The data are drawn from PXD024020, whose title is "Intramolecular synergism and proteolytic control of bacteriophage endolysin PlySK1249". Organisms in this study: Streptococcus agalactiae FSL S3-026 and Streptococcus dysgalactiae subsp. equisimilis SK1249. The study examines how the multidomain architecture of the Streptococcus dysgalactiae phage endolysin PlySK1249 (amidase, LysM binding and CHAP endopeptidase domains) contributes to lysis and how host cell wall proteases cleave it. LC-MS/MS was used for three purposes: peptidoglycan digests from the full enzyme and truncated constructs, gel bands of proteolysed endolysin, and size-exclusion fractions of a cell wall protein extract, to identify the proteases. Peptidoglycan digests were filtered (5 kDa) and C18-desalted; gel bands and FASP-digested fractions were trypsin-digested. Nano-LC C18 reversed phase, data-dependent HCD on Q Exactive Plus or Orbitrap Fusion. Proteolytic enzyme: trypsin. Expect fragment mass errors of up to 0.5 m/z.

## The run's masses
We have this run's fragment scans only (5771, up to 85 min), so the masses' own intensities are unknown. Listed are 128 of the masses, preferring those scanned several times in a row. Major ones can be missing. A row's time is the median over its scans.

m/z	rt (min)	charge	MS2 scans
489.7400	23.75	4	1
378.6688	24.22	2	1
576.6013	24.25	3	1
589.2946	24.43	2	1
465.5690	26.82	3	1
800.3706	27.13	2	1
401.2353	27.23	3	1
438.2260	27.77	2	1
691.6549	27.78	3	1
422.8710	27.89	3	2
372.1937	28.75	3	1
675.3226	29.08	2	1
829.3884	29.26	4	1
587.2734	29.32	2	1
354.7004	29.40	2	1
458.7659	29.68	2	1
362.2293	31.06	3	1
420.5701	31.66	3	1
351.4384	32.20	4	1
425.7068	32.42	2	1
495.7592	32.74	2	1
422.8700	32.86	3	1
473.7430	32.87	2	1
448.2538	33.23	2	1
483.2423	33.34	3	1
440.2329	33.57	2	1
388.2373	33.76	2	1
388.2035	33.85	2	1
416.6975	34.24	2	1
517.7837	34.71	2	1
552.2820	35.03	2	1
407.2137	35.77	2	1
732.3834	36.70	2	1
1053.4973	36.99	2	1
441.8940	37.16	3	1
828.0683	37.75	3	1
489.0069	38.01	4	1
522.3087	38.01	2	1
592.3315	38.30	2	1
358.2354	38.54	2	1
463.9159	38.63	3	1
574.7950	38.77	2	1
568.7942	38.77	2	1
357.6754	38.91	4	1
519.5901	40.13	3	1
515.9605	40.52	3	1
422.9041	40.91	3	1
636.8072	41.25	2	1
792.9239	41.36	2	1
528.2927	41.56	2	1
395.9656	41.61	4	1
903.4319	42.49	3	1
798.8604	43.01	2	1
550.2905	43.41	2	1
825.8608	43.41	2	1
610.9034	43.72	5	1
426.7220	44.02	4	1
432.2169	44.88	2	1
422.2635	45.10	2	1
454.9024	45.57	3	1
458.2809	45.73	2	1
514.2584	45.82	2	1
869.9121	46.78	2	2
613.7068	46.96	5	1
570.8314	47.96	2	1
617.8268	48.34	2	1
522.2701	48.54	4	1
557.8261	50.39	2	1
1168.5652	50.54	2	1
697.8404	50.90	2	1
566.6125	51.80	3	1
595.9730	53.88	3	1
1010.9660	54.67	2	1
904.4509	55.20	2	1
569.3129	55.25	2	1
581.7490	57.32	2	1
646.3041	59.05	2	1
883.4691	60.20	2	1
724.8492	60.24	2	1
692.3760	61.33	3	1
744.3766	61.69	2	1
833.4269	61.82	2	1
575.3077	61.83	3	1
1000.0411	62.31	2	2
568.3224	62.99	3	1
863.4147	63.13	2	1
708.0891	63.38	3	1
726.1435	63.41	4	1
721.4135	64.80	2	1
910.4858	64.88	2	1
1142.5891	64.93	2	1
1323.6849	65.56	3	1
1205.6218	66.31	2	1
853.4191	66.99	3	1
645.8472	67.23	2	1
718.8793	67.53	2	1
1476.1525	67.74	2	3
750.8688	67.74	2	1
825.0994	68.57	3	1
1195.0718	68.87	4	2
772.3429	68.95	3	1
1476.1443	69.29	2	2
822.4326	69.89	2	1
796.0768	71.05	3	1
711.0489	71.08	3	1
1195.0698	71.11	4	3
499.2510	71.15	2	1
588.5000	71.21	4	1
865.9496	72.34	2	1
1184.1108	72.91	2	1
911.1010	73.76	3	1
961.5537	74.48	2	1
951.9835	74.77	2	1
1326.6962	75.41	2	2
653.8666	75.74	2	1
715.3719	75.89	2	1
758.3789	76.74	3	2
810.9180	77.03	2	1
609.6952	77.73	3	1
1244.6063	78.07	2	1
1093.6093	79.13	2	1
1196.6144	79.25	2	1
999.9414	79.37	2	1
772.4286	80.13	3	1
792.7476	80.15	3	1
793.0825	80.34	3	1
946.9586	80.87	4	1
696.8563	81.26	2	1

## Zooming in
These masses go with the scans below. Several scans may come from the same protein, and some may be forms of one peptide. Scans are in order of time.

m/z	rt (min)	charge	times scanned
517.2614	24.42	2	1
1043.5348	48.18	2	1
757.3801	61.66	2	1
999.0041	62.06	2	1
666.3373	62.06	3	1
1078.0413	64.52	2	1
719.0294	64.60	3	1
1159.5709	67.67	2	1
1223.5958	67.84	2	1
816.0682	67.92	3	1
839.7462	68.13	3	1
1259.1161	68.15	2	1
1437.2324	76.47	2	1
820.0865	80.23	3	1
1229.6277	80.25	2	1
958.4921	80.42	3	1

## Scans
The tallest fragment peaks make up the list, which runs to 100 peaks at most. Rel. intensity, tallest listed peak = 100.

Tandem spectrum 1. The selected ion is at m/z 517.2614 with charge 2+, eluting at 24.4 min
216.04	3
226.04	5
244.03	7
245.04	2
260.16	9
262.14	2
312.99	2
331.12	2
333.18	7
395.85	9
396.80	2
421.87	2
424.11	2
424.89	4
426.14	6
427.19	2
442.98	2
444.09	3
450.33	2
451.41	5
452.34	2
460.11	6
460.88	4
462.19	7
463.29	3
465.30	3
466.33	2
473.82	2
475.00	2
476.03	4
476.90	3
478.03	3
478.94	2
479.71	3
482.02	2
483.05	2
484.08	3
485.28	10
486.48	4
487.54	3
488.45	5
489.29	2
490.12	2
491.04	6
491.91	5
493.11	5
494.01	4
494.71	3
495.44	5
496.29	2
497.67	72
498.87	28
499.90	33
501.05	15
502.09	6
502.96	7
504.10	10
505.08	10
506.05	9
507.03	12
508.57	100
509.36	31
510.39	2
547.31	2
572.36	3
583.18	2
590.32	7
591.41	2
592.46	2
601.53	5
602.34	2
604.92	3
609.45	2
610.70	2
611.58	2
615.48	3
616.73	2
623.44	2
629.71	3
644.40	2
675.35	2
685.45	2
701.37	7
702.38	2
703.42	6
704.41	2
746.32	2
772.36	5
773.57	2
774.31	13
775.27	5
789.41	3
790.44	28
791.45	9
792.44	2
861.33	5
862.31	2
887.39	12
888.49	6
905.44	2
Likeliest peptide: NESLKEADK, probability 0.99
Protein: Membrane protein (tmpC_2, A0A0H1U3E5)
Identified fragments: 508.57: parent-H2O++; 790.44: y7+; 887.39: b8+; 791.45: y7+ M+1; 395.85: y7++; 333.18: y3+; 462.19: y4+; 590.32: y5+; 701.37: b6+; 703.42: y6+; 888.49: b8+ M+1; 226.04: b2-H2O+; 216.04: a2+; 591.41: y5+ M+1; 331.12: b3+; 702.38: b6+ M+1; 704.41: y6+ M+1; 262.14: y2+

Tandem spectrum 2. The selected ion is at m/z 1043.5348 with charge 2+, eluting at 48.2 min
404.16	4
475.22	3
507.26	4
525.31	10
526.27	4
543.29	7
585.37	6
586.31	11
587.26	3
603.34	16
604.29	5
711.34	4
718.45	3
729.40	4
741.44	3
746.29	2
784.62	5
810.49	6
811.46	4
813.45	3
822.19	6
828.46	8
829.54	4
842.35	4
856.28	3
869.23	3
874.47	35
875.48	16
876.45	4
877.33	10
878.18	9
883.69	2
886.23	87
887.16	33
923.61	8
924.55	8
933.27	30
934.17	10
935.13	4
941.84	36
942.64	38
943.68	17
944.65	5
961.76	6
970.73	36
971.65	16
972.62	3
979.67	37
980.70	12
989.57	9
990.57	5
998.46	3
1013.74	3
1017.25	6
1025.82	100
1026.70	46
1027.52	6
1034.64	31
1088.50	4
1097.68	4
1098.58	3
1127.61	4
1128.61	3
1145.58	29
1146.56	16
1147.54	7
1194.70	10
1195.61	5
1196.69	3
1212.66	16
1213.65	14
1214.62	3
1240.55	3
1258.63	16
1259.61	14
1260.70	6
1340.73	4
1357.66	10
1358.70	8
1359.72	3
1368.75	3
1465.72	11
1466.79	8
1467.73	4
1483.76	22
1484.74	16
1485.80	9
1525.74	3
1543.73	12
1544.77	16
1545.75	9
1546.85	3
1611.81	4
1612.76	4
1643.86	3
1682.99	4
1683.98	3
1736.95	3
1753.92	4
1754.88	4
Likeliest peptide: EADKVWVLGVDRDQAAEGK, probability 0.99
Protein: Membrane protein (tmpC_2, A0A0H1U3E5)
Identified fragments: 886.23: y16++; 970.73: b18++; 874.47: y8+; 1034.64: parent-H2O++; 1145.58: y11+; 1483.76: b13+; 875.48: y8+ M+1; 1146.56: y11+ M+1; 603.34: y6+; 1212.66: b11+; 1258.63: y12+; 1484.74: b13+ M+1; 1259.61: y12+ M+1; 1213.65: b11+ M+1; 1543.73: y14+; 1465.72: b13-H2O+; 586.31: y6-NH3+; 1357.66: y13+; 1194.70: b11-H2O+; 525.31: b5-H2O+; 989.57: y9+; 924.55: b8-NH3+; 923.61: b8-H2O+; 828.46: b7+; 1358.70: y13+ M+1; 543.29: b5+; 810.49: b7-H2O+; 585.37: y6-H2O+; 990.57: y9+ M+1; 604.29: y6+ M+1; 729.40: b6+; 404.16: y4+; 1612.76: b14+ M+1; 1088.50: y10+; 1097.68: b10+; 829.54: b7+ M+1; 1127.61: y11-H2O+; 711.34: b6-H2O+; 1611.81: b14+; 1682.99: b15+; 1525.74: y14-H2O+; 998.46: b9+; 1368.75: b12+; 475.22: y5+; 718.45: y7+; 1683.98: b15+ M+1; 587.26: y6-NH3+ M+1; 1098.58: b10+ M+1; 1240.55: y12-H2O+; 1736.95: b16-NH3+

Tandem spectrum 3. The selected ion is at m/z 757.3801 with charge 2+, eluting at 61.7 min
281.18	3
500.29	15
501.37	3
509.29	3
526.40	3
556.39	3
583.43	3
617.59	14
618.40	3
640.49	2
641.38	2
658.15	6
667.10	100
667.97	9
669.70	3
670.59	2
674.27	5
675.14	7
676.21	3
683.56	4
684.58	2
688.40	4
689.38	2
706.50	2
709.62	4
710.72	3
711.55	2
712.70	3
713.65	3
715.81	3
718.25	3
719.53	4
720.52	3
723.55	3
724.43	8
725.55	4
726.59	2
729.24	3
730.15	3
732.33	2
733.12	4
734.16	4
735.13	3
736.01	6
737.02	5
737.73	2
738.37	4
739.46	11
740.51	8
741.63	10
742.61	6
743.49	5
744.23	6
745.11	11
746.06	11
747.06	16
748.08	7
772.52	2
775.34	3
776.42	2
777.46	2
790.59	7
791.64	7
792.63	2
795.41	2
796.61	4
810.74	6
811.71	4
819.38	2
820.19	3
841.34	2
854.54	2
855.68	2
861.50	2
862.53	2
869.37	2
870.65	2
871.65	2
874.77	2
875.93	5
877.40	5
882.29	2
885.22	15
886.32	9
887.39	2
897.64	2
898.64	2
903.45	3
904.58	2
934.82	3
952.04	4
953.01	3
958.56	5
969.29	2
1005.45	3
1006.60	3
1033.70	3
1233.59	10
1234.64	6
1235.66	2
Likeliest peptide: TIAAAQYASGADIVY, probability 0.80; alternatively other, probability 0.20
Protein: Membrane protein (tmpC_2, A0A0H1U3E5), if the peptide is right
Identified fragments: 1233.59: b13+; 724.43: y7+; 790.59: b8+; 1234.64: b13+ M+1; 877.40: b9+; 958.56: y9+; 725.55: y7+ M+1; 719.53: b7+; 556.39: b6+; 509.29: y4+; 281.18: y2+; 1005.45: b11+; 777.46: y8-H2O+; 772.52: b8-H2O+; 795.41: y8+

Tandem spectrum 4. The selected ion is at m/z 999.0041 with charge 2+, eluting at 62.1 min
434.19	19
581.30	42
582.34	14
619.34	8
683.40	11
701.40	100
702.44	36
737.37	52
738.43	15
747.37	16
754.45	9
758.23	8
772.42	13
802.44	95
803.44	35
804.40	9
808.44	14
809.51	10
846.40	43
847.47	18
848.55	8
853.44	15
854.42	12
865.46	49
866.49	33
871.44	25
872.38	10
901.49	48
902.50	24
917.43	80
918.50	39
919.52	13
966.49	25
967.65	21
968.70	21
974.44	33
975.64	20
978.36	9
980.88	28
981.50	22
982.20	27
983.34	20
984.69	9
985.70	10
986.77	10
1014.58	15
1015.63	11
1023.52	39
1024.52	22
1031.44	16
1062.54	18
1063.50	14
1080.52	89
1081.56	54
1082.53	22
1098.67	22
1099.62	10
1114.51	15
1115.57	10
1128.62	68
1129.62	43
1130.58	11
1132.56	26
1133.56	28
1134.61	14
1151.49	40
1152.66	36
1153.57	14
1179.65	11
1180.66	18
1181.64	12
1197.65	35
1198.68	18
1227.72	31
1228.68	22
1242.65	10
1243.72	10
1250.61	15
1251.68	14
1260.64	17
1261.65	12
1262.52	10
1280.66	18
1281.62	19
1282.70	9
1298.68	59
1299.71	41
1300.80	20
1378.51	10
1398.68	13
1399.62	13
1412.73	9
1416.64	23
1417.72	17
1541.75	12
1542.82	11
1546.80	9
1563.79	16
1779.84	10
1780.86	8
Likeliest peptide: GADIVYQVAGGTGAGVFSEAK, probability 0.99
Protein: Membrane protein (tmpC_2, A0A0H1U3E5)
Identified fragments: 1080.52: y12+; 917.43: b9+; 1081.56: y12+ M+1; 737.37: y7+; 865.46: y9+; 846.40: b8+; 581.30: y5+; 1151.49: y13+; 918.50: b9+ M+1; 1023.52: y11+; 1152.66: y13+ M+1; 974.44: b10+; 866.49: y9+ M+1; 1133.56: y13-H2O+; 1132.56: b12+; 966.49: y10+; 1416.64: b16+; 1024.52: y11+ M+1; 434.19: y4+; 1062.54: y12-H2O+; 1417.72: b16+ M+1; 1260.64: b14+; 1563.79: b17+; 747.37: b7+; 1031.44: b11+; 1250.61: y14+; 1114.51: b12-H2O+; 738.43: y7+ M+1; 1134.61: y13-H2O+ M+1; 808.44: y8+; 582.34: y5+ M+1; 1251.68: y14+ M+1; 1399.62: b16-NH3+; 1398.68: b16-H2O+; 1261.65: b14+ M+1; 1541.75: y16+; 1542.82: y16+ M+1; 1242.65: b14-H2O+; 1779.84: b19+; 1243.72: b14-H2O+ M+1; 1546.80: b17-NH3+; 619.34: b6+; 1780.86: b19+ M+1

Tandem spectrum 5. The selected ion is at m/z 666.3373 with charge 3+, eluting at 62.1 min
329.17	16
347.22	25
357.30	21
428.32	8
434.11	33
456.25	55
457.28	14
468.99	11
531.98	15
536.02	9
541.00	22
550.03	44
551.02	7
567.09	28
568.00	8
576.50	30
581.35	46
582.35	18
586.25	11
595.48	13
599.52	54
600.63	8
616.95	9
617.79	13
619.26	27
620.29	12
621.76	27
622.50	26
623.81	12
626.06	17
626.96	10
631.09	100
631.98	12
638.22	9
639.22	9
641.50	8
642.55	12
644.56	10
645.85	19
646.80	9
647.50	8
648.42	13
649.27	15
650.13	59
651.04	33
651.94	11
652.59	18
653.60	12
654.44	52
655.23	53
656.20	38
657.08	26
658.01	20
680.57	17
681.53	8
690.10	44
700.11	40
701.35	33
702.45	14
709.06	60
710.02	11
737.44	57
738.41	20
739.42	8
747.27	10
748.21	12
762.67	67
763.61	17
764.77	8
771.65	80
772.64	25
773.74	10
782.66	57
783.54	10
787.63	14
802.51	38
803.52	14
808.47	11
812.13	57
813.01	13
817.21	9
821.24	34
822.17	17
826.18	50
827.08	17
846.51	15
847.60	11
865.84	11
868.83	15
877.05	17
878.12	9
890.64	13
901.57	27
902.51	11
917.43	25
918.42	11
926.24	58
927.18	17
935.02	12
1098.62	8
The same neutral mass as scan 4, in a different charge state and at about the same time. Shared peaks include scan 4's b6+, b7+, b8+, b9+, y4+, y5+, y7+ and y8+.
Likeliest peptide: GADIVYQVAGGTGAGVFSEAK, probability 0.99
Protein: Membrane protein (tmpC_2, A0A0H1U3E5)
Identified fragments: 631.09: b14++; 771.65: y16++; 709.06: b16++; 926.24: b20++; 782.66: b17++; 737.44: y7+; 456.25: b5+; 826.18: b18++; 581.35: y5+; 690.10: y15++; 700.11: b16-H2O++; 821.24: y17++; 434.11: y4+; 576.50: y13++; 567.09: b12++; 619.26: b6+; 917.43: b9+; 347.22: y3+; 541.00: y12++; 357.30: b4+; 738.41: y7+ M+1; 582.35: y5+ M+1; 626.06: y14++; 680.57: y6+; 329.17: y3-H2O+ or a4+; 846.51: b8+; 457.28: b5+ M+1; 890.64: b19++; 595.48: b13++; 935.02: y19++; 620.29: b6+ M+1; 808.47: y8+; 918.42: b9+ M+1; 747.27: b7+; 681.53: y6+ M+1; 428.32: a5+

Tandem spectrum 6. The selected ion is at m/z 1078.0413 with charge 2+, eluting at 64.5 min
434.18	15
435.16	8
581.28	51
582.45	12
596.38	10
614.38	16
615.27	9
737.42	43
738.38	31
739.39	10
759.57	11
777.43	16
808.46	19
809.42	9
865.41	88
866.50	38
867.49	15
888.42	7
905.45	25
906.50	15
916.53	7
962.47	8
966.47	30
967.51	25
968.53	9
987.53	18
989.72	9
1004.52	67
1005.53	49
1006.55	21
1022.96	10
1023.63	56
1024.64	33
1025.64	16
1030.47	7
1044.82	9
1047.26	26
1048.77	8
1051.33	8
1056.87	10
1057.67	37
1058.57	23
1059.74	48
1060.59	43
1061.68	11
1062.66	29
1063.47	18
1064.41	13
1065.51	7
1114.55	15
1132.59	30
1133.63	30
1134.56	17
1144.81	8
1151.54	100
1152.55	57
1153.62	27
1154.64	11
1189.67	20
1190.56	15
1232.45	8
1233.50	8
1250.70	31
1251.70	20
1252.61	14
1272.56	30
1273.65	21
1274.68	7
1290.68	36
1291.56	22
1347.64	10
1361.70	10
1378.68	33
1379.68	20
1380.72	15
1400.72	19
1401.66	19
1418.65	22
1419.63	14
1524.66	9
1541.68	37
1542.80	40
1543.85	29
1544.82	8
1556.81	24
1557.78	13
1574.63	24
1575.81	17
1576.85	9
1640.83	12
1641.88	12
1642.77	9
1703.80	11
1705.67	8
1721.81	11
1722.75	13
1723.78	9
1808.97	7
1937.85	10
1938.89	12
Against scan 4, this peptide measures about 158.07 Da heavier. The peaks in common include scan 4's y7+, y8+, y9+, y10+, y11+, y13+, y14+ and y16+. Moved by the same mass: scan 4's b6+ to 777.43 (b8+ here), b7+ to 905.45 (b9+ here), b8+ to 1004.52 (b10+ here), b10+ to 1132.59 (b12+ here), b11+ to 1189.67 (b13+ here).
Likeliest peptide: ASGADIVYQVAGGTGAGVFSEAK, probability 0.99
Protein: Membrane protein (tmpC_2, A0A0H1U3E5)
Identified fragments: 1151.54: y13+; 865.41: y9+; 1004.52: b10+; 1152.55: y13+ M+1; 1023.63: y11+; 581.28: y5+; 1005.53: b10+ M+1; 737.42: y7+; 1542.80: y16+ M+1; 866.50: y9+ M+1; 1541.68: y16+; 1290.68: b14+; 1024.64: y11+ M+1; 1378.68: y15+; 1250.70: y14+; 1272.56: b14-H2O+; 1132.59: b12+; 966.47: y10+; 905.45: b9+; 1556.81: b18-H2O+; 1291.56: b14+ M+1; 1418.65: b16+; 1189.67: b13+; 1251.70: y14+ M+1; 1379.68: y15+ M+1; 1401.66: b16-NH3+; 808.46: y8+; 1400.72: b16-H2O+; 987.53: b10-NH3+; 777.43: b8+; 614.38: b7+; 906.50: b9+ M+1; 434.18: y4+; 1114.55: b12-H2O+; 1190.56: b13+ M+1; 1419.63: b16+ M+1; 1722.75: b19+ M+1; 582.45: y5+ M+1; 1641.88: y17+ M+1; 1640.83: y17+; 1938.89: b21+ M+1; 1721.81: b19+; 1703.80: b19-H2O+; 1361.70: y15-NH3+; 596.38: b7-H2O+; 1937.85: b21+; 1347.64: b15+; 809.42: y8+ M+1; 1808.97: b20+; 888.42: b9-NH3+

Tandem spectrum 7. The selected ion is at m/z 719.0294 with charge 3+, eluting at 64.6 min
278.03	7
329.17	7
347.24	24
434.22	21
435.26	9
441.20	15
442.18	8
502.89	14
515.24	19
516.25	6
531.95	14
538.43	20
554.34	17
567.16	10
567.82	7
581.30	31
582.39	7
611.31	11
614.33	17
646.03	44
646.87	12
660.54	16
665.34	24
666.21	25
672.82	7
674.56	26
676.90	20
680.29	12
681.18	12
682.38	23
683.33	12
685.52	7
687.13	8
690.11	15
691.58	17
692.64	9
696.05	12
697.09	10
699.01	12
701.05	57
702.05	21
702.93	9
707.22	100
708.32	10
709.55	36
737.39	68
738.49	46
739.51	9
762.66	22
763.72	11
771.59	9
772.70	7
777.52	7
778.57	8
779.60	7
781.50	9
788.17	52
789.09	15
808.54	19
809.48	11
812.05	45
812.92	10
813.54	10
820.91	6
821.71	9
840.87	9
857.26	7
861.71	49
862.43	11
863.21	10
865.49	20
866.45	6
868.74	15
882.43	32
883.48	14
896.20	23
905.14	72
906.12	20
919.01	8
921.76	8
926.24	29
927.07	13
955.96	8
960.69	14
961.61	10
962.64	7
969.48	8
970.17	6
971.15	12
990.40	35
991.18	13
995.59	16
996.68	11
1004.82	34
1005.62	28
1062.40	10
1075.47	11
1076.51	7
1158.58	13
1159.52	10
Same neutral mass as scan 6, in a different charge state and at about the same time. Shared peaks include scan 6's b7+, b8+, y4+, y5+, y7+, y8+ and y9+.
Likeliest peptide: ASGADIVYQVAGGTGAGVFSEAK, probability 0.99
Protein: Membrane protein (tmpC_2, A0A0H1U3E5)
Identified fragments: 905.14: b20++; 737.39: y7+; 701.05: b16-H2O++; 788.17: b18++; 861.71: b19++; 646.03: b14++; 1004.82: b22++; 581.30: y5+; 674.56: b15++; 347.24: y3+; 434.22: y4+; 538.43: b11++; 865.49: y9+; 808.54: y8+; 515.24: b6+; 614.33: b7+; 690.11: y15++; 680.29: y6+; 1075.47: b11+; 809.48: y8+ M+1; 771.59: y16++; 969.48: b21++; 582.39: y5+ M+1; 1076.51: b11+ M+1; 329.17: y3-H2O+; 777.52: b8+; 820.91: y17++; 866.45: y9+ M+1; 516.25: b6+ M+1

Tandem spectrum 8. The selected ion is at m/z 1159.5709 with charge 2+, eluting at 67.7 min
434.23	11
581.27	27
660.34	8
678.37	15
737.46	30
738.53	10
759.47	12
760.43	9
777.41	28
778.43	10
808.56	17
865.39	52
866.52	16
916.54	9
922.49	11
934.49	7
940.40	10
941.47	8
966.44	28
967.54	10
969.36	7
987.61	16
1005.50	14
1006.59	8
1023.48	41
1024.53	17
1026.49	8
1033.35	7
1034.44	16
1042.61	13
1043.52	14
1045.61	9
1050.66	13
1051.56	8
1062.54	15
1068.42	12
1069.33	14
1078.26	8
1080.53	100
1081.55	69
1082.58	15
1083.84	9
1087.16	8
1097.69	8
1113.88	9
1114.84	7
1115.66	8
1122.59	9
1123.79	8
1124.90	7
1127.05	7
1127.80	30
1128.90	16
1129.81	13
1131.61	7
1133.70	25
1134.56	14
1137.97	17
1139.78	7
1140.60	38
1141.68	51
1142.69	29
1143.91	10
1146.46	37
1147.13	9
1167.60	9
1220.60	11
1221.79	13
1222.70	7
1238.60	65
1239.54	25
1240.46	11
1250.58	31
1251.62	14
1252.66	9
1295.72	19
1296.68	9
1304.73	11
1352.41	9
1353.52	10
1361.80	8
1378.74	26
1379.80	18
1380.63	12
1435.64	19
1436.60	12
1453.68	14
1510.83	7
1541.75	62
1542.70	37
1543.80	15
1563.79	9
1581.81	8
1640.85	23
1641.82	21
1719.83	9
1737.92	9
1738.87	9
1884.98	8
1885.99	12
Relative to scan 6, this peptide measures about 163.06 Da heavier. The peaks in common include scan 6's y8+, y9+, y10+, y11+, y14+, y15+, y16+ and y17+. Moved by the same mass: scan 6's b7+ to 777.41 (b8+ here), b8+ to 940.40 (b9+ here), b9+ to 1068.42 (b10+ here), b10+ to 1167.60 (b11+ here), b12+ to 1295.72 (b13+ here).
Likeliest peptide: YASGADIVYQVAGGTGAGVFSEAK, probability 0.99
Protein: Membrane protein (tmpC_2, A0A0H1U3E5)
Identified fragments: 1080.53: y12+; 1081.55: y12+ M+1; 1238.60: b12+; 1541.75: y16+; 865.39: y9+; 1023.48: y11+; 1542.70: y16+ M+1; 1250.58: y14+; 737.46: y7+; 777.41: b8+; 966.44: y10+; 581.27: y5+; 1378.74: y15+; 1239.54: b12+ M+1; 1640.85: y17+; 1641.82: y17+ M+1; 1295.72: b13+; 1435.64: b15-H2O+; 1379.80: y15+ M+1; 808.56: y8+; 1024.53: y11+ M+1; 866.52: y9+ M+1; 678.37: b7+; 1062.54: y12-H2O+; 1453.68: b15+; 1251.62: y14+ M+1; 1005.50: y11-H2O+; 1042.61: y22++; 1436.60: b15-H2O+ M+1; 1068.42: b10+; 922.49: b9-H2O+; 1220.60: b12-H2O+; 434.23: y4+; 778.43: b8+ M+1; 967.54: y10+ M+1; 940.40: b9+; 738.53: y7+ M+1; 1737.92: b19+; 1167.60: b11+; 1738.87: b19+ M+1; 1296.68: b13+ M+1; 1719.83: b19-H2O+; 1563.79: b17-H2O+; 1006.59: y11-H2O+ M+1; 1581.81: b17+; 1884.98: b20+; 1078.26: y23++; 660.34: b7-H2O+; 1510.83: b16+

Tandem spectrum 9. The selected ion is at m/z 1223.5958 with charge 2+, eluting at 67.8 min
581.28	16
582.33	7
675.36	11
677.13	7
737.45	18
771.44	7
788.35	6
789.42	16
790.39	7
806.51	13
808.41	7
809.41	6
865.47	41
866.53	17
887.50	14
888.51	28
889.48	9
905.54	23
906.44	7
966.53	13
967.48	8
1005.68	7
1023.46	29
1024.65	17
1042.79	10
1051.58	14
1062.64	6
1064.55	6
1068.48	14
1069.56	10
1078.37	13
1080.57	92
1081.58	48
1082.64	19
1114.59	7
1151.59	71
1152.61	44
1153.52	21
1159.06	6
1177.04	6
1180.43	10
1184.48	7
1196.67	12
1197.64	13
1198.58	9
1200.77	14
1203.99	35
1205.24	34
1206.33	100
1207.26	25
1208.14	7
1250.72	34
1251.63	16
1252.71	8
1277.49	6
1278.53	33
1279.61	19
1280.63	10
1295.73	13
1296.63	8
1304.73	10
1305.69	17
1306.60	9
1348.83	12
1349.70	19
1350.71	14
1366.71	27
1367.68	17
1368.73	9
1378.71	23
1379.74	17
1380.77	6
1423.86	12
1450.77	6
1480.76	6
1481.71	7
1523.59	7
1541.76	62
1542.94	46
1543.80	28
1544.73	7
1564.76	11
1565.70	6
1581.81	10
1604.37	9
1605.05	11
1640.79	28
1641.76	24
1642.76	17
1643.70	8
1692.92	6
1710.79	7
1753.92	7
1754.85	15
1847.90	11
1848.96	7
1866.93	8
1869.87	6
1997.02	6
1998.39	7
Relative to scan 8, the neutral mass is about 128.05 Da heavier. Shared peaks include scan 8's y10+, y11+, y12+, y14+, y15+, y16+, y17+ and y22++. Shifted by that mass: that scan's b7+ to 806.51 (b8+ here), b8+ to 905.54 (b9+ here), b9+ to 1068.48 (b10+ here), b10+ to 1196.67 (b11+ here), b11+ to 1295.73 (b12+ here).
Likeliest peptide: QYASGADIVYQVAGGTGAGVFSEAK, probability 0.99
Protein: Membrane protein (tmpC_2, A0A0H1U3E5)
Identified fragments: 1080.57: y12+; 1151.59: y13+; 1541.76: y16+; 1081.58: y12+ M+1; 1542.94: y16+ M+1; 1152.61: y13+ M+1; 865.47: y9+; 1250.72: y14+; 1023.46: y11+; 1640.79: y17+; 888.51: b9-NH3+; 1366.71: b13+; 1641.76: y17+ M+1; 905.54: b9+; 1378.71: y15+; 1349.70: b13-NH3+; 737.45: y7+; 866.53: y9+ M+1; 1367.68: b13+ M+1; 1024.65: y11+ M+1; 1379.74: y15+ M+1; 1251.63: y14+ M+1; 581.28: y5+; 789.42: b8-NH3+; 887.50: b9-H2O+; 1051.58: b10-NH3+; 1350.71: b13-NH3+ M+1; 1068.48: b10+; 806.51: b8+; 966.53: y10+; 1295.73: b12+; 1196.67: b11+; 1564.76: b16-NH3+; 1847.90: b20-H2O+; 675.36: b7-H2O+; 1042.79: y22++; 1581.81: b16+; 1069.56: b10+ M+1; 889.48: b9-NH3+ M+1; 967.48: y10+ M+1; 1296.63: b12+ M+1; 906.44: b9+ M+1; 582.33: y5+ M+1; 1753.92: y18+; 808.41: y8+; 771.44: y16++; 1277.49: b12-H2O+; 1565.70: b16-NH3+ M+1; 1997.02: y21+; 1062.64: y12-H2O+; 1480.76: b15+; 788.35: b8-H2O+; 1692.92: b18-NH3+

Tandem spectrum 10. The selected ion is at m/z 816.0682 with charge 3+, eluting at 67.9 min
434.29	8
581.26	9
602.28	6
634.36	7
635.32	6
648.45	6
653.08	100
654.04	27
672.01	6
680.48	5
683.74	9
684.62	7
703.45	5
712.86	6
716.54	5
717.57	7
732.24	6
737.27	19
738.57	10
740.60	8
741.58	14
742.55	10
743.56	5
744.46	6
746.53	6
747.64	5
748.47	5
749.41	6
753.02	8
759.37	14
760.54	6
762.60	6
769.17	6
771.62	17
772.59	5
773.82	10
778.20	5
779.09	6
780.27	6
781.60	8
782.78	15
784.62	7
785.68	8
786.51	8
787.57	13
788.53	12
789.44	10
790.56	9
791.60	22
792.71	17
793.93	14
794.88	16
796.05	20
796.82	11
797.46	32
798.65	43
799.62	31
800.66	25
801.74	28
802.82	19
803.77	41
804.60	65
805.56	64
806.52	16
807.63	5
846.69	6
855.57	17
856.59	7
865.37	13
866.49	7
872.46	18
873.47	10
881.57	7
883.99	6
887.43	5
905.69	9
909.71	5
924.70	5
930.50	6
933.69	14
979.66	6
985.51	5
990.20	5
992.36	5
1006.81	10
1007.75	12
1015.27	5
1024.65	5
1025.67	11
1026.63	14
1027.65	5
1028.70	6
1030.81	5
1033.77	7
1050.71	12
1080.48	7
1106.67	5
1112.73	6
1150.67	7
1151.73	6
Same neutral mass as scan 9, in a different charge state and at about the same time. Shared peaks include scan 9's y5+, y7+, y9+, y12+ and y16++.
Likeliest peptide: QYASGADIVYQVAGGTGAGVFSEAK, probability 0.90
Protein: Membrane protein (tmpC_2, A0A0H1U3E5)
Identified fragments: 791.60: b16++; 737.27: y7+; 771.62: y16++; 855.57: b18++; 933.69: b20++; 865.37: y9+; 1050.71: b22++; 683.74: b13++; 581.26: y5+; 434.29: y4+; 866.49: y9+ M+1; 1080.48: y12+; 680.48: y6+; 887.43: b9-H2O+

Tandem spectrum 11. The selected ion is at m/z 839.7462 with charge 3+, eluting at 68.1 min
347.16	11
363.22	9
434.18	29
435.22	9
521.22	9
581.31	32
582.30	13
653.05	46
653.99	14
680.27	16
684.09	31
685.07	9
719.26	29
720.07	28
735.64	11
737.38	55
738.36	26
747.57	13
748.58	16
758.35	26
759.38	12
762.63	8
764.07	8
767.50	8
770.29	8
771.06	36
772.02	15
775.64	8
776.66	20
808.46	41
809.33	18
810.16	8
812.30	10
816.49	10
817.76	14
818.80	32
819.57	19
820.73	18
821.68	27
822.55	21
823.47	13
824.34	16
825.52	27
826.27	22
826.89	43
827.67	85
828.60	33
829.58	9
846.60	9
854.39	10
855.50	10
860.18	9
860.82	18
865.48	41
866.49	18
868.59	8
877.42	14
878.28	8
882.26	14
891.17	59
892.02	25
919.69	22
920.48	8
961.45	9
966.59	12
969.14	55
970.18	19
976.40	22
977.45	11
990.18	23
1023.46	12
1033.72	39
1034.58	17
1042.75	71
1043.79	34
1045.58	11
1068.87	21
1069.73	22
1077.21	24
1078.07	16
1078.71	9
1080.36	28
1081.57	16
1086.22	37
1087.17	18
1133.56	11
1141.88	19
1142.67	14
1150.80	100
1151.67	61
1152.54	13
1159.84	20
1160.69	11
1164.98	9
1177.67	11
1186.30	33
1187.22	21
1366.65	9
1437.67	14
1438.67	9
Against scan 10, the neutral mass is about 71.03 Da heavier. Recurring here: scan 10's y5+, y6+, y7+ and y9+. Shifted by that mass, divided by the ion's charge: scan 10's b16++ to 826.89 (b17++ here), b18++ to 891.17 (b19++ here), b20++ to 969.14 (b21++ here), b22++ to 1086.22 (b23++ here).
Likeliest peptide: AQYASGADIVYQVAGGTGAGVFSEAK, probability 0.99
Protein: Membrane protein (tmpC_2, A0A0H1U3E5)
Identified fragments: 1150.80: b24++; 1042.75: y22++ or b22++; 891.17: b19++; 737.38: y7+; 969.14: b21++; 826.89: b17++; 865.48: y9+; 808.46: y8+; 1033.72: b22-H2O++ or y22-H2O++; 1086.22: b23++; 1186.30: b25++; 581.31: y5+; 684.09: b13++; 434.18: y4+ or b4+; 738.36: y7+ M+1; 1077.21: b23-H2O++; 976.40: b10+; 919.69: b20++; 1159.84: y24++; 776.66: b16++; 866.49: y9+ M+1; 809.33: y8+ M+1; 680.27: y6+; 1437.67: b14+; 877.42: b9+ or y18++; 582.30: y5+ M+1; 966.59: y10+; 1023.46: y11+; 347.16: y3+; 977.45: b10+ M+1; 855.50: b18++; 846.60: b18-H2O++; 363.22: b3+; 1366.65: b13+; 521.22: b5+; 1438.67: b14+ M+1; 762.63: y16-H2O++; 767.50: b16-H2O++; 868.59: y18-H2O++

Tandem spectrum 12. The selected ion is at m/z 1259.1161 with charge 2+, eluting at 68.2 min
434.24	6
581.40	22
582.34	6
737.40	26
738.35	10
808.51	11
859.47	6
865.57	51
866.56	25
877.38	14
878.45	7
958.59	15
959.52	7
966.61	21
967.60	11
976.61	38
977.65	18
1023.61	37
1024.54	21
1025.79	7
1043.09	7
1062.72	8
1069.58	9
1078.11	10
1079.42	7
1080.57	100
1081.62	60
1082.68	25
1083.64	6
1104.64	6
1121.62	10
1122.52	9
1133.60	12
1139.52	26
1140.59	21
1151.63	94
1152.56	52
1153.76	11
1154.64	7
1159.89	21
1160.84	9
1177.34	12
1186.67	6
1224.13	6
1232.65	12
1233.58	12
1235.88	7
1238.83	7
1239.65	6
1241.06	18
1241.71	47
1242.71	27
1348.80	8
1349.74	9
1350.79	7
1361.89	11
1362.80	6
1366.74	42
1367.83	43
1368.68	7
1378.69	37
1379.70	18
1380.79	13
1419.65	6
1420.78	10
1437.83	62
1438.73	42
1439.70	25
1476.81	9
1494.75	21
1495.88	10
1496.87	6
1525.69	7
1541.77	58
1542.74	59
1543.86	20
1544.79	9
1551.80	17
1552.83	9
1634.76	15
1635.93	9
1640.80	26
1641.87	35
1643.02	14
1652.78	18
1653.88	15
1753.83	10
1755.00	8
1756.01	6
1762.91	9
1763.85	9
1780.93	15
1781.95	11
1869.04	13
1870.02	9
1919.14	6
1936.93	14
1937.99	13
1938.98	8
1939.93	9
Same neutral mass as scan 11, at another charge and at about the same time. The peaks in common include scan 11's b14+, y5+, y7+, y8+, y9+, y10+, y11+ and y24++.
Likeliest peptide: AQYASGADIVYQVAGGTGAGVFSEAK, probability 0.99
Protein: Membrane protein (tmpC_2, A0A0H1U3E5)
Identified fragments: 1080.57: y12+; 1151.63: y13+; 1437.83: b14+; 1081.62: y12+ M+1; 1542.74: y16+ M+1; 1541.77: y16+; 1152.56: y13+ M+1; 865.57: y9+; 1367.83: b13+ M+1; 1366.74: b13+; 1438.73: b14+ M+1; 976.61: b10+; 1023.61: y11+; 1378.69: y15+; 1640.80: y17+; 737.40: y7+; 1139.52: b11+; 866.56: y9+ M+1; 581.40: y5+; 1024.54: y11+ M+1; 966.61: y10+; 1494.75: b15+; 1159.89: y24++; 1140.59: b11+ M+1; 1379.70: y15+ M+1; 977.65: b10+ M+1; 1652.78: b17+; 1551.80: b16+; 1653.88: b17+ M+1; 1780.93: b19+; 1634.76: b17-H2O+; 958.59: b10-H2O+; 1936.93: b21+; 877.38: b9+; 1869.04: y19+; 1937.99: b21+ M+1; 1133.60: y13-H2O+; 1232.65: y14-H2O+; 808.51: y8+; 1781.95: b19+ M+1; 967.60: y10+ M+1; 1753.83: y18+; 1121.62: b11-H2O+; 1495.88: b15+ M+1; 738.35: y7+ M+1; 1078.11: y23++; 1420.78: b14-NH3+; 1476.81: b15-H2O+; 1870.02: y19+ M+1; 1349.74: b13-NH3+; 1635.93: b17-H2O+ M+1; 1552.83: b16+ M+1; 1762.91: b19-H2O+; 1348.80: b13-H2O+; 1755.00: y18+ M+1; 1350.79: b13-NH3+ M+1; 878.45: b9+ M+1; 1419.65: b14-H2O+; 859.47: b9-H2O+; 582.34: y5+ M+1

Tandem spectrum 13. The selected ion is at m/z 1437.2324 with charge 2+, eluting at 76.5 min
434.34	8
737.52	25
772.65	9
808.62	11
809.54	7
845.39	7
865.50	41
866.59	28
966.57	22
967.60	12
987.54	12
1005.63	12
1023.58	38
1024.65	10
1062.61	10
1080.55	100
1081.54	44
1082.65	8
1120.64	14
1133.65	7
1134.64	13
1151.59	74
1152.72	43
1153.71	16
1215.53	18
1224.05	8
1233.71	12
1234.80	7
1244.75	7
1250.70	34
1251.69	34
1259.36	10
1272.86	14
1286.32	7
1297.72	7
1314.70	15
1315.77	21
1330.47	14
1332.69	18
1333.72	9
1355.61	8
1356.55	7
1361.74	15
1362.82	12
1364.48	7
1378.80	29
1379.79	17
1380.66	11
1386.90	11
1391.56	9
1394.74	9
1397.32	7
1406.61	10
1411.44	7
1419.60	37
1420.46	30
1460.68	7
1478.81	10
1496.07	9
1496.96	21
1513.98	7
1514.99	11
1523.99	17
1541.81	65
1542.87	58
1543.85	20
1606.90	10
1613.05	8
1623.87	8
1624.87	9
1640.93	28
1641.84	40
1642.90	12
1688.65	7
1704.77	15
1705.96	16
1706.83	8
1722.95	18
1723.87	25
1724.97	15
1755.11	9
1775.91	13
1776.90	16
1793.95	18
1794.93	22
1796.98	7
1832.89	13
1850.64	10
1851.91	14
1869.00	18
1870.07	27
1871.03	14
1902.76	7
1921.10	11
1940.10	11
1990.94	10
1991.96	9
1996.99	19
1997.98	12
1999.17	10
Against scan 12, the neutral mass is about 356.23 Da heavier. The peaks in common include scan 12's y10+, y11+, y12+, y13+, y15+, y16+, y17+ and y19+. Moved by the same mass: scan 12's b9+ to 1233.71 (b13+ here), b10+ to 1332.69 (b14+ here), b13+ to 1722.95 (b17+ here), b14+ to 1793.95 (b18+ here).
Likeliest peptide: TIAAAQYASGADIVYQVAGGTGAGVFSEAK, probability 0.90
Protein: Membrane protein (tmpC_2, A0A0H1U3E5)
Identified fragments: 1080.55: y12+; 1151.59: y13+; 1541.81: y16+; 1542.87: y16+ M+1; 1081.54: y12+ M+1; 1152.72: y13+ M+1; 865.50: y9+; 1023.58: y11+; 1250.70: y14+; 1251.69: y14+ M+1; 1378.80: y15+; 1640.93: y17+; 866.59: y9+ M+1; 737.52: y7+; 966.57: y10+; 1794.93: b18+ M+1; 1315.77: b14-NH3+; 1996.99: y21+; 1722.95: b17+; 1332.69: b14+; 1869.00: y19+; 1793.95: b18+; 1379.79: y15+ M+1; 1776.90: b18-NH3+; 1314.70: b14-H2O+; 1361.74: y15-NH3+; 1120.64: b12+; 1330.47: y28++; 1775.91: b18-H2O+; 1832.89: b19-H2O+; 1134.64: y13-NH3+; 967.60: y10+ M+1; 1005.63: b11+; 1362.82: y15-NH3+ M+1; 1997.98: y21+ M+1; 1233.71: b13+; 987.54: b11-H2O+; 808.62: y8+; 1940.10: y20+; 1386.90: y29++; 1606.90: b16-NH3+; 1259.36: y26++; 1478.81: b15-NH3+; 1024.65: y11+ M+1; 1062.61: y12-H2O+; 1333.72: b14+ M+1; 434.34: y4+; 1234.80: b13+ M+1; 1133.65: y13-H2O+; 809.54: y8+ M+1

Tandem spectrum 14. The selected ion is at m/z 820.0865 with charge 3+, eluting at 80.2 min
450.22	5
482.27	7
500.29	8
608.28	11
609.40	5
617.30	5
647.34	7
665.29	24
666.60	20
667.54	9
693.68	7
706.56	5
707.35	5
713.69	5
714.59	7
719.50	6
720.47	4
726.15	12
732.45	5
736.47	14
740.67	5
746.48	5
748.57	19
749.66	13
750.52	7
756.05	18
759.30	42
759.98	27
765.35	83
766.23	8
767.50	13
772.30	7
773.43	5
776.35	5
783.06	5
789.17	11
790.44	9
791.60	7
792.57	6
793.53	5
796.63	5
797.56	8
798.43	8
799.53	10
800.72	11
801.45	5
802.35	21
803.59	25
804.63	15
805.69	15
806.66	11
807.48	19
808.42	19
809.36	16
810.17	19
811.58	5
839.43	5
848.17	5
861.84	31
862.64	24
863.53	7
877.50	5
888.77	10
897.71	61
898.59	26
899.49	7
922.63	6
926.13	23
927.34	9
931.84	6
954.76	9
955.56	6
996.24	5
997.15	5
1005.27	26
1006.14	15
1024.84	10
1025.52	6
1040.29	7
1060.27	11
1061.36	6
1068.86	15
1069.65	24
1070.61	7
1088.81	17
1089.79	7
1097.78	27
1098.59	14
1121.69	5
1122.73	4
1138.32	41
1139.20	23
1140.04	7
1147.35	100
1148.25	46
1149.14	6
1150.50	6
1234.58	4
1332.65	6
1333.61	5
Against scan 13, the neutral mass is about 415.21 Da lighter. Shared peaks include scan 13's b14+. Shifted by that mass: scan 13's y9+ to 450.22 (y5+ here), y11+ to 608.28 (y7+ here), y12+ to 665.29 (y8+ here), y13+ to 736.47 (y9+ here).
Likeliest peptide: TIAAAQYASGADIVYQVAGGTGAGVF, probability 0.90
Protein: Membrane protein (tmpC_2, A0A0H1U3E5)
Identified fragments: 1147.35: b25++; 897.71: b18++; 1138.32: b25-H2O++; 861.84: b17++; 1097.78: b24++; 1005.27: b21++ or b11+; 803.59: b16-H2O++; 665.29: y8+; 926.13: b19++; 748.57: b15++; 736.47: y9+; 608.28: y7+; 1060.27: b23-H2O++; 954.76: b20++; 790.44: b8+; 647.34: y8-H2O+; 1332.65: b14+; 719.50: b7+; 450.22: y5+; 1333.61: b14+ M+1; 877.50: b9+; 609.40: y7+ M+1

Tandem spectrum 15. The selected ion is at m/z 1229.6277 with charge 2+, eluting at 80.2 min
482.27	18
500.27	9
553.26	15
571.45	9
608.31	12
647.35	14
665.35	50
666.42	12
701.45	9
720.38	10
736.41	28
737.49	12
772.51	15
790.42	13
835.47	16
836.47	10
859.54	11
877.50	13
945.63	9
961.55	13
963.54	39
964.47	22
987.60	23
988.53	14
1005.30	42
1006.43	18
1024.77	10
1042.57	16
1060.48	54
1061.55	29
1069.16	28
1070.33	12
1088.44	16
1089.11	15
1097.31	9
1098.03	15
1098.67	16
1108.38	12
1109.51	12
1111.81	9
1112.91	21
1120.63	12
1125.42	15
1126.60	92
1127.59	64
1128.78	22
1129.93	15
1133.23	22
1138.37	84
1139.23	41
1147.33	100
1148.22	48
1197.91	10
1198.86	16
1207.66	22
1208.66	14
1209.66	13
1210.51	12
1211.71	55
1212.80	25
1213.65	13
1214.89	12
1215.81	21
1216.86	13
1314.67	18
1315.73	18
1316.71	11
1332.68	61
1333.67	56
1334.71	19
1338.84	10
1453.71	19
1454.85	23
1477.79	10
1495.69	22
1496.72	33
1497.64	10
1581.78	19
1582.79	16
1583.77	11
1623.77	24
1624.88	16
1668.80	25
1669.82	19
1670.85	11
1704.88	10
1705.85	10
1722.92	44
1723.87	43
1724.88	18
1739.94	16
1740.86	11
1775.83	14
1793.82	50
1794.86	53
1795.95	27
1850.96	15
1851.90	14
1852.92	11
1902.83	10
The same neutral mass as scan 14, in a different charge state and at about the same time. Shared peaks include scan 14's b8+, b9+, b14+, y7+, y8+ and y9+.
Likeliest peptide: TIAAAQYASGADIVYQVAGGTGAGVF, probability 0.90
Protein: Membrane protein (tmpC_2, A0A0H1U3E5)
Identified fragments: 1126.60: y12+; 1127.59: y12+ M+1; 1332.68: b14+; 1333.67: b14+ M+1; 1794.86: b18+ M+1; 665.35: y8+; 1793.82: b18+; 1722.92: b17+; 1723.87: b17+ M+1; 963.54: y11+; 736.41: y9+; 1668.80: y18+; 1623.77: b16+; 987.60: b11-H2O+; 1495.69: b15+; 964.47: y11+ M+1; 1207.66: y13-H2O+; 1669.82: y18+ M+1; 1453.71: y15+; 1581.78: y17+; 1314.67: b14-H2O+; 1315.73: b14-H2O+ M+1; 835.47: y10+; 1624.88: b16+ M+1; 1582.79: y17+ M+1; 1739.94: y19+; 1850.96: b19+; 772.51: b8-H2O+; 1775.83: b18-H2O+; 647.35: y8-H2O+; 1851.90: b19+ M+1; 1208.66: y13-H2O+ M+1; 877.50: b9+; 790.42: b8+; 1120.63: b12+; 666.42: y8+ M+1; 737.49: y9+ M+1; 608.31: y7+; 859.54: b9-H2O+; 1740.86: y19+ M+1; 1338.84: y14+; 836.47: y10+ M+1; 1704.88: b17-H2O+; 1902.83: y20+; 1477.79: b15-H2O+; 701.45: b7-H2O+

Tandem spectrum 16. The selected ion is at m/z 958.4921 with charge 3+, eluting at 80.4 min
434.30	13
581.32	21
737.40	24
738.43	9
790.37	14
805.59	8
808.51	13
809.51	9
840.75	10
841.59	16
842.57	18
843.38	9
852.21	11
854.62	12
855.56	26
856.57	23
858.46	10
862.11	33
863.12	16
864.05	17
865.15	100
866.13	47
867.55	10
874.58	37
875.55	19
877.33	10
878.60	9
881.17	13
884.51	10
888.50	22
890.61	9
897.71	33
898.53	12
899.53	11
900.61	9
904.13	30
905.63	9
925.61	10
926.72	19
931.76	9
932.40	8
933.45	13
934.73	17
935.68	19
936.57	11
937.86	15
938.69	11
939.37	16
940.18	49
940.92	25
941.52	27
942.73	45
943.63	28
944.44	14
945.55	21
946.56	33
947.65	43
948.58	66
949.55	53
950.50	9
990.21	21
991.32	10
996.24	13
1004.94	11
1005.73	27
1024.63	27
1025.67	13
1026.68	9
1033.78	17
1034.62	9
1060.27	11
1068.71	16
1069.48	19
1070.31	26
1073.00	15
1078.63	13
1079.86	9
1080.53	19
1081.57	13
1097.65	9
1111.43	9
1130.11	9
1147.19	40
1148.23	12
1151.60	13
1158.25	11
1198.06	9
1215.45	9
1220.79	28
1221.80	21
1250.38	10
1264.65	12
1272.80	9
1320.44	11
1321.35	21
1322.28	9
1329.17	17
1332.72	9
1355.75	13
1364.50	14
The same neutral mass as scan 13, in a different charge state, but 4 min later. Shared peaks include scan 13's b14+, y4+, y7+, y8+, y12+ and y13+.
Likeliest peptide: TIAAAQYASGADIVYQVAGGTGAGVFSEAK, probability 0.90
Protein: Membrane protein (tmpC_2, A0A0H1U3E5)
Identified fragments: 1147.19: b25++; 897.71: b18++; 862.11: b17++; 1220.79: b26++; 737.40: y7+; 581.32: y5+; 1080.53: y12+; 1033.78: b22++ or y22-H2O++; 790.37: b8+ or y8-H2O+; 434.30: y4+; 808.51: y8+; 1151.60: y13+; 1081.57: y12+ M+1; 877.33: b9+ or y18++; 1332.72: b14+; 738.43: y7+ M+1; 1097.65: b24++

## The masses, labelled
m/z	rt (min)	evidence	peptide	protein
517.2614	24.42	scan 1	NESLKEADK	Membrane protein (A0A0H1U3E5)
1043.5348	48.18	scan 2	EADKVWVLGVDRDQAAEGK	Membrane protein (A0A0H1U3E5)
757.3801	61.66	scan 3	TIAAAQYASGADIVY (uncertain)	Membrane protein (A0A0H1U3E5), if the peptide is right
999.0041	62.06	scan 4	GADIVYQVAGGTGAGVFSEAK	Membrane protein (A0A0H1U3E5)
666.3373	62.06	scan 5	GADIVYQVAGGTGAGVFSEAK	Membrane protein (A0A0H1U3E5)
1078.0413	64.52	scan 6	ASGADIVYQVAGGTGAGVFSEAK	Membrane protein (A0A0H1U3E5)
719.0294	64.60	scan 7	ASGADIVYQVAGGTGAGVFSEAK	Membrane protein (A0A0H1U3E5)
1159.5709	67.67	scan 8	YASGADIVYQVAGGTGAGVFSEAK	Membrane protein (A0A0H1U3E5)
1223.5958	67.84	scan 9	QYASGADIVYQVAGGTGAGVFSEAK	Membrane protein (A0A0H1U3E5)
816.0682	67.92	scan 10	QYASGADIVYQVAGGTGAGVFSEAK	Membrane protein (A0A0H1U3E5)
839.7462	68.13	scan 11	AQYASGADIVYQVAGGTGAGVFSEAK	Membrane protein (A0A0H1U3E5)
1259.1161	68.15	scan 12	AQYASGADIVYQVAGGTGAGVFSEAK	Membrane protein (A0A0H1U3E5)
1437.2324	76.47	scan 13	TIAAAQYASGADIVYQVAGGTGAGVFSEAK	Membrane protein (A0A0H1U3E5)
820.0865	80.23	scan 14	TIAAAQYASGADIVYQVAGGTGAGVF	Membrane protein (A0A0H1U3E5)
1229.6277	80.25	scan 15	TIAAAQYASGADIVYQVAGGTGAGVF	Membrane protein (A0A0H1U3E5)
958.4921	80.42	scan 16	TIAAAQYASGADIVYQVAGGTGAGVFSEAK	Membrane protein (A0A0H1U3E5)

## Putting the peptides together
- Scans 1, 2, 4, 5, 6, 7, 8, 9, 10, 11, 12, 13, 14, 15 and 16: 9 peptides of Membrane protein (tmpC_2, A0A0H1U3E5). These scans cover residues 211-240 and 243-266 of its 349 residues. Scan 3 may belong here too.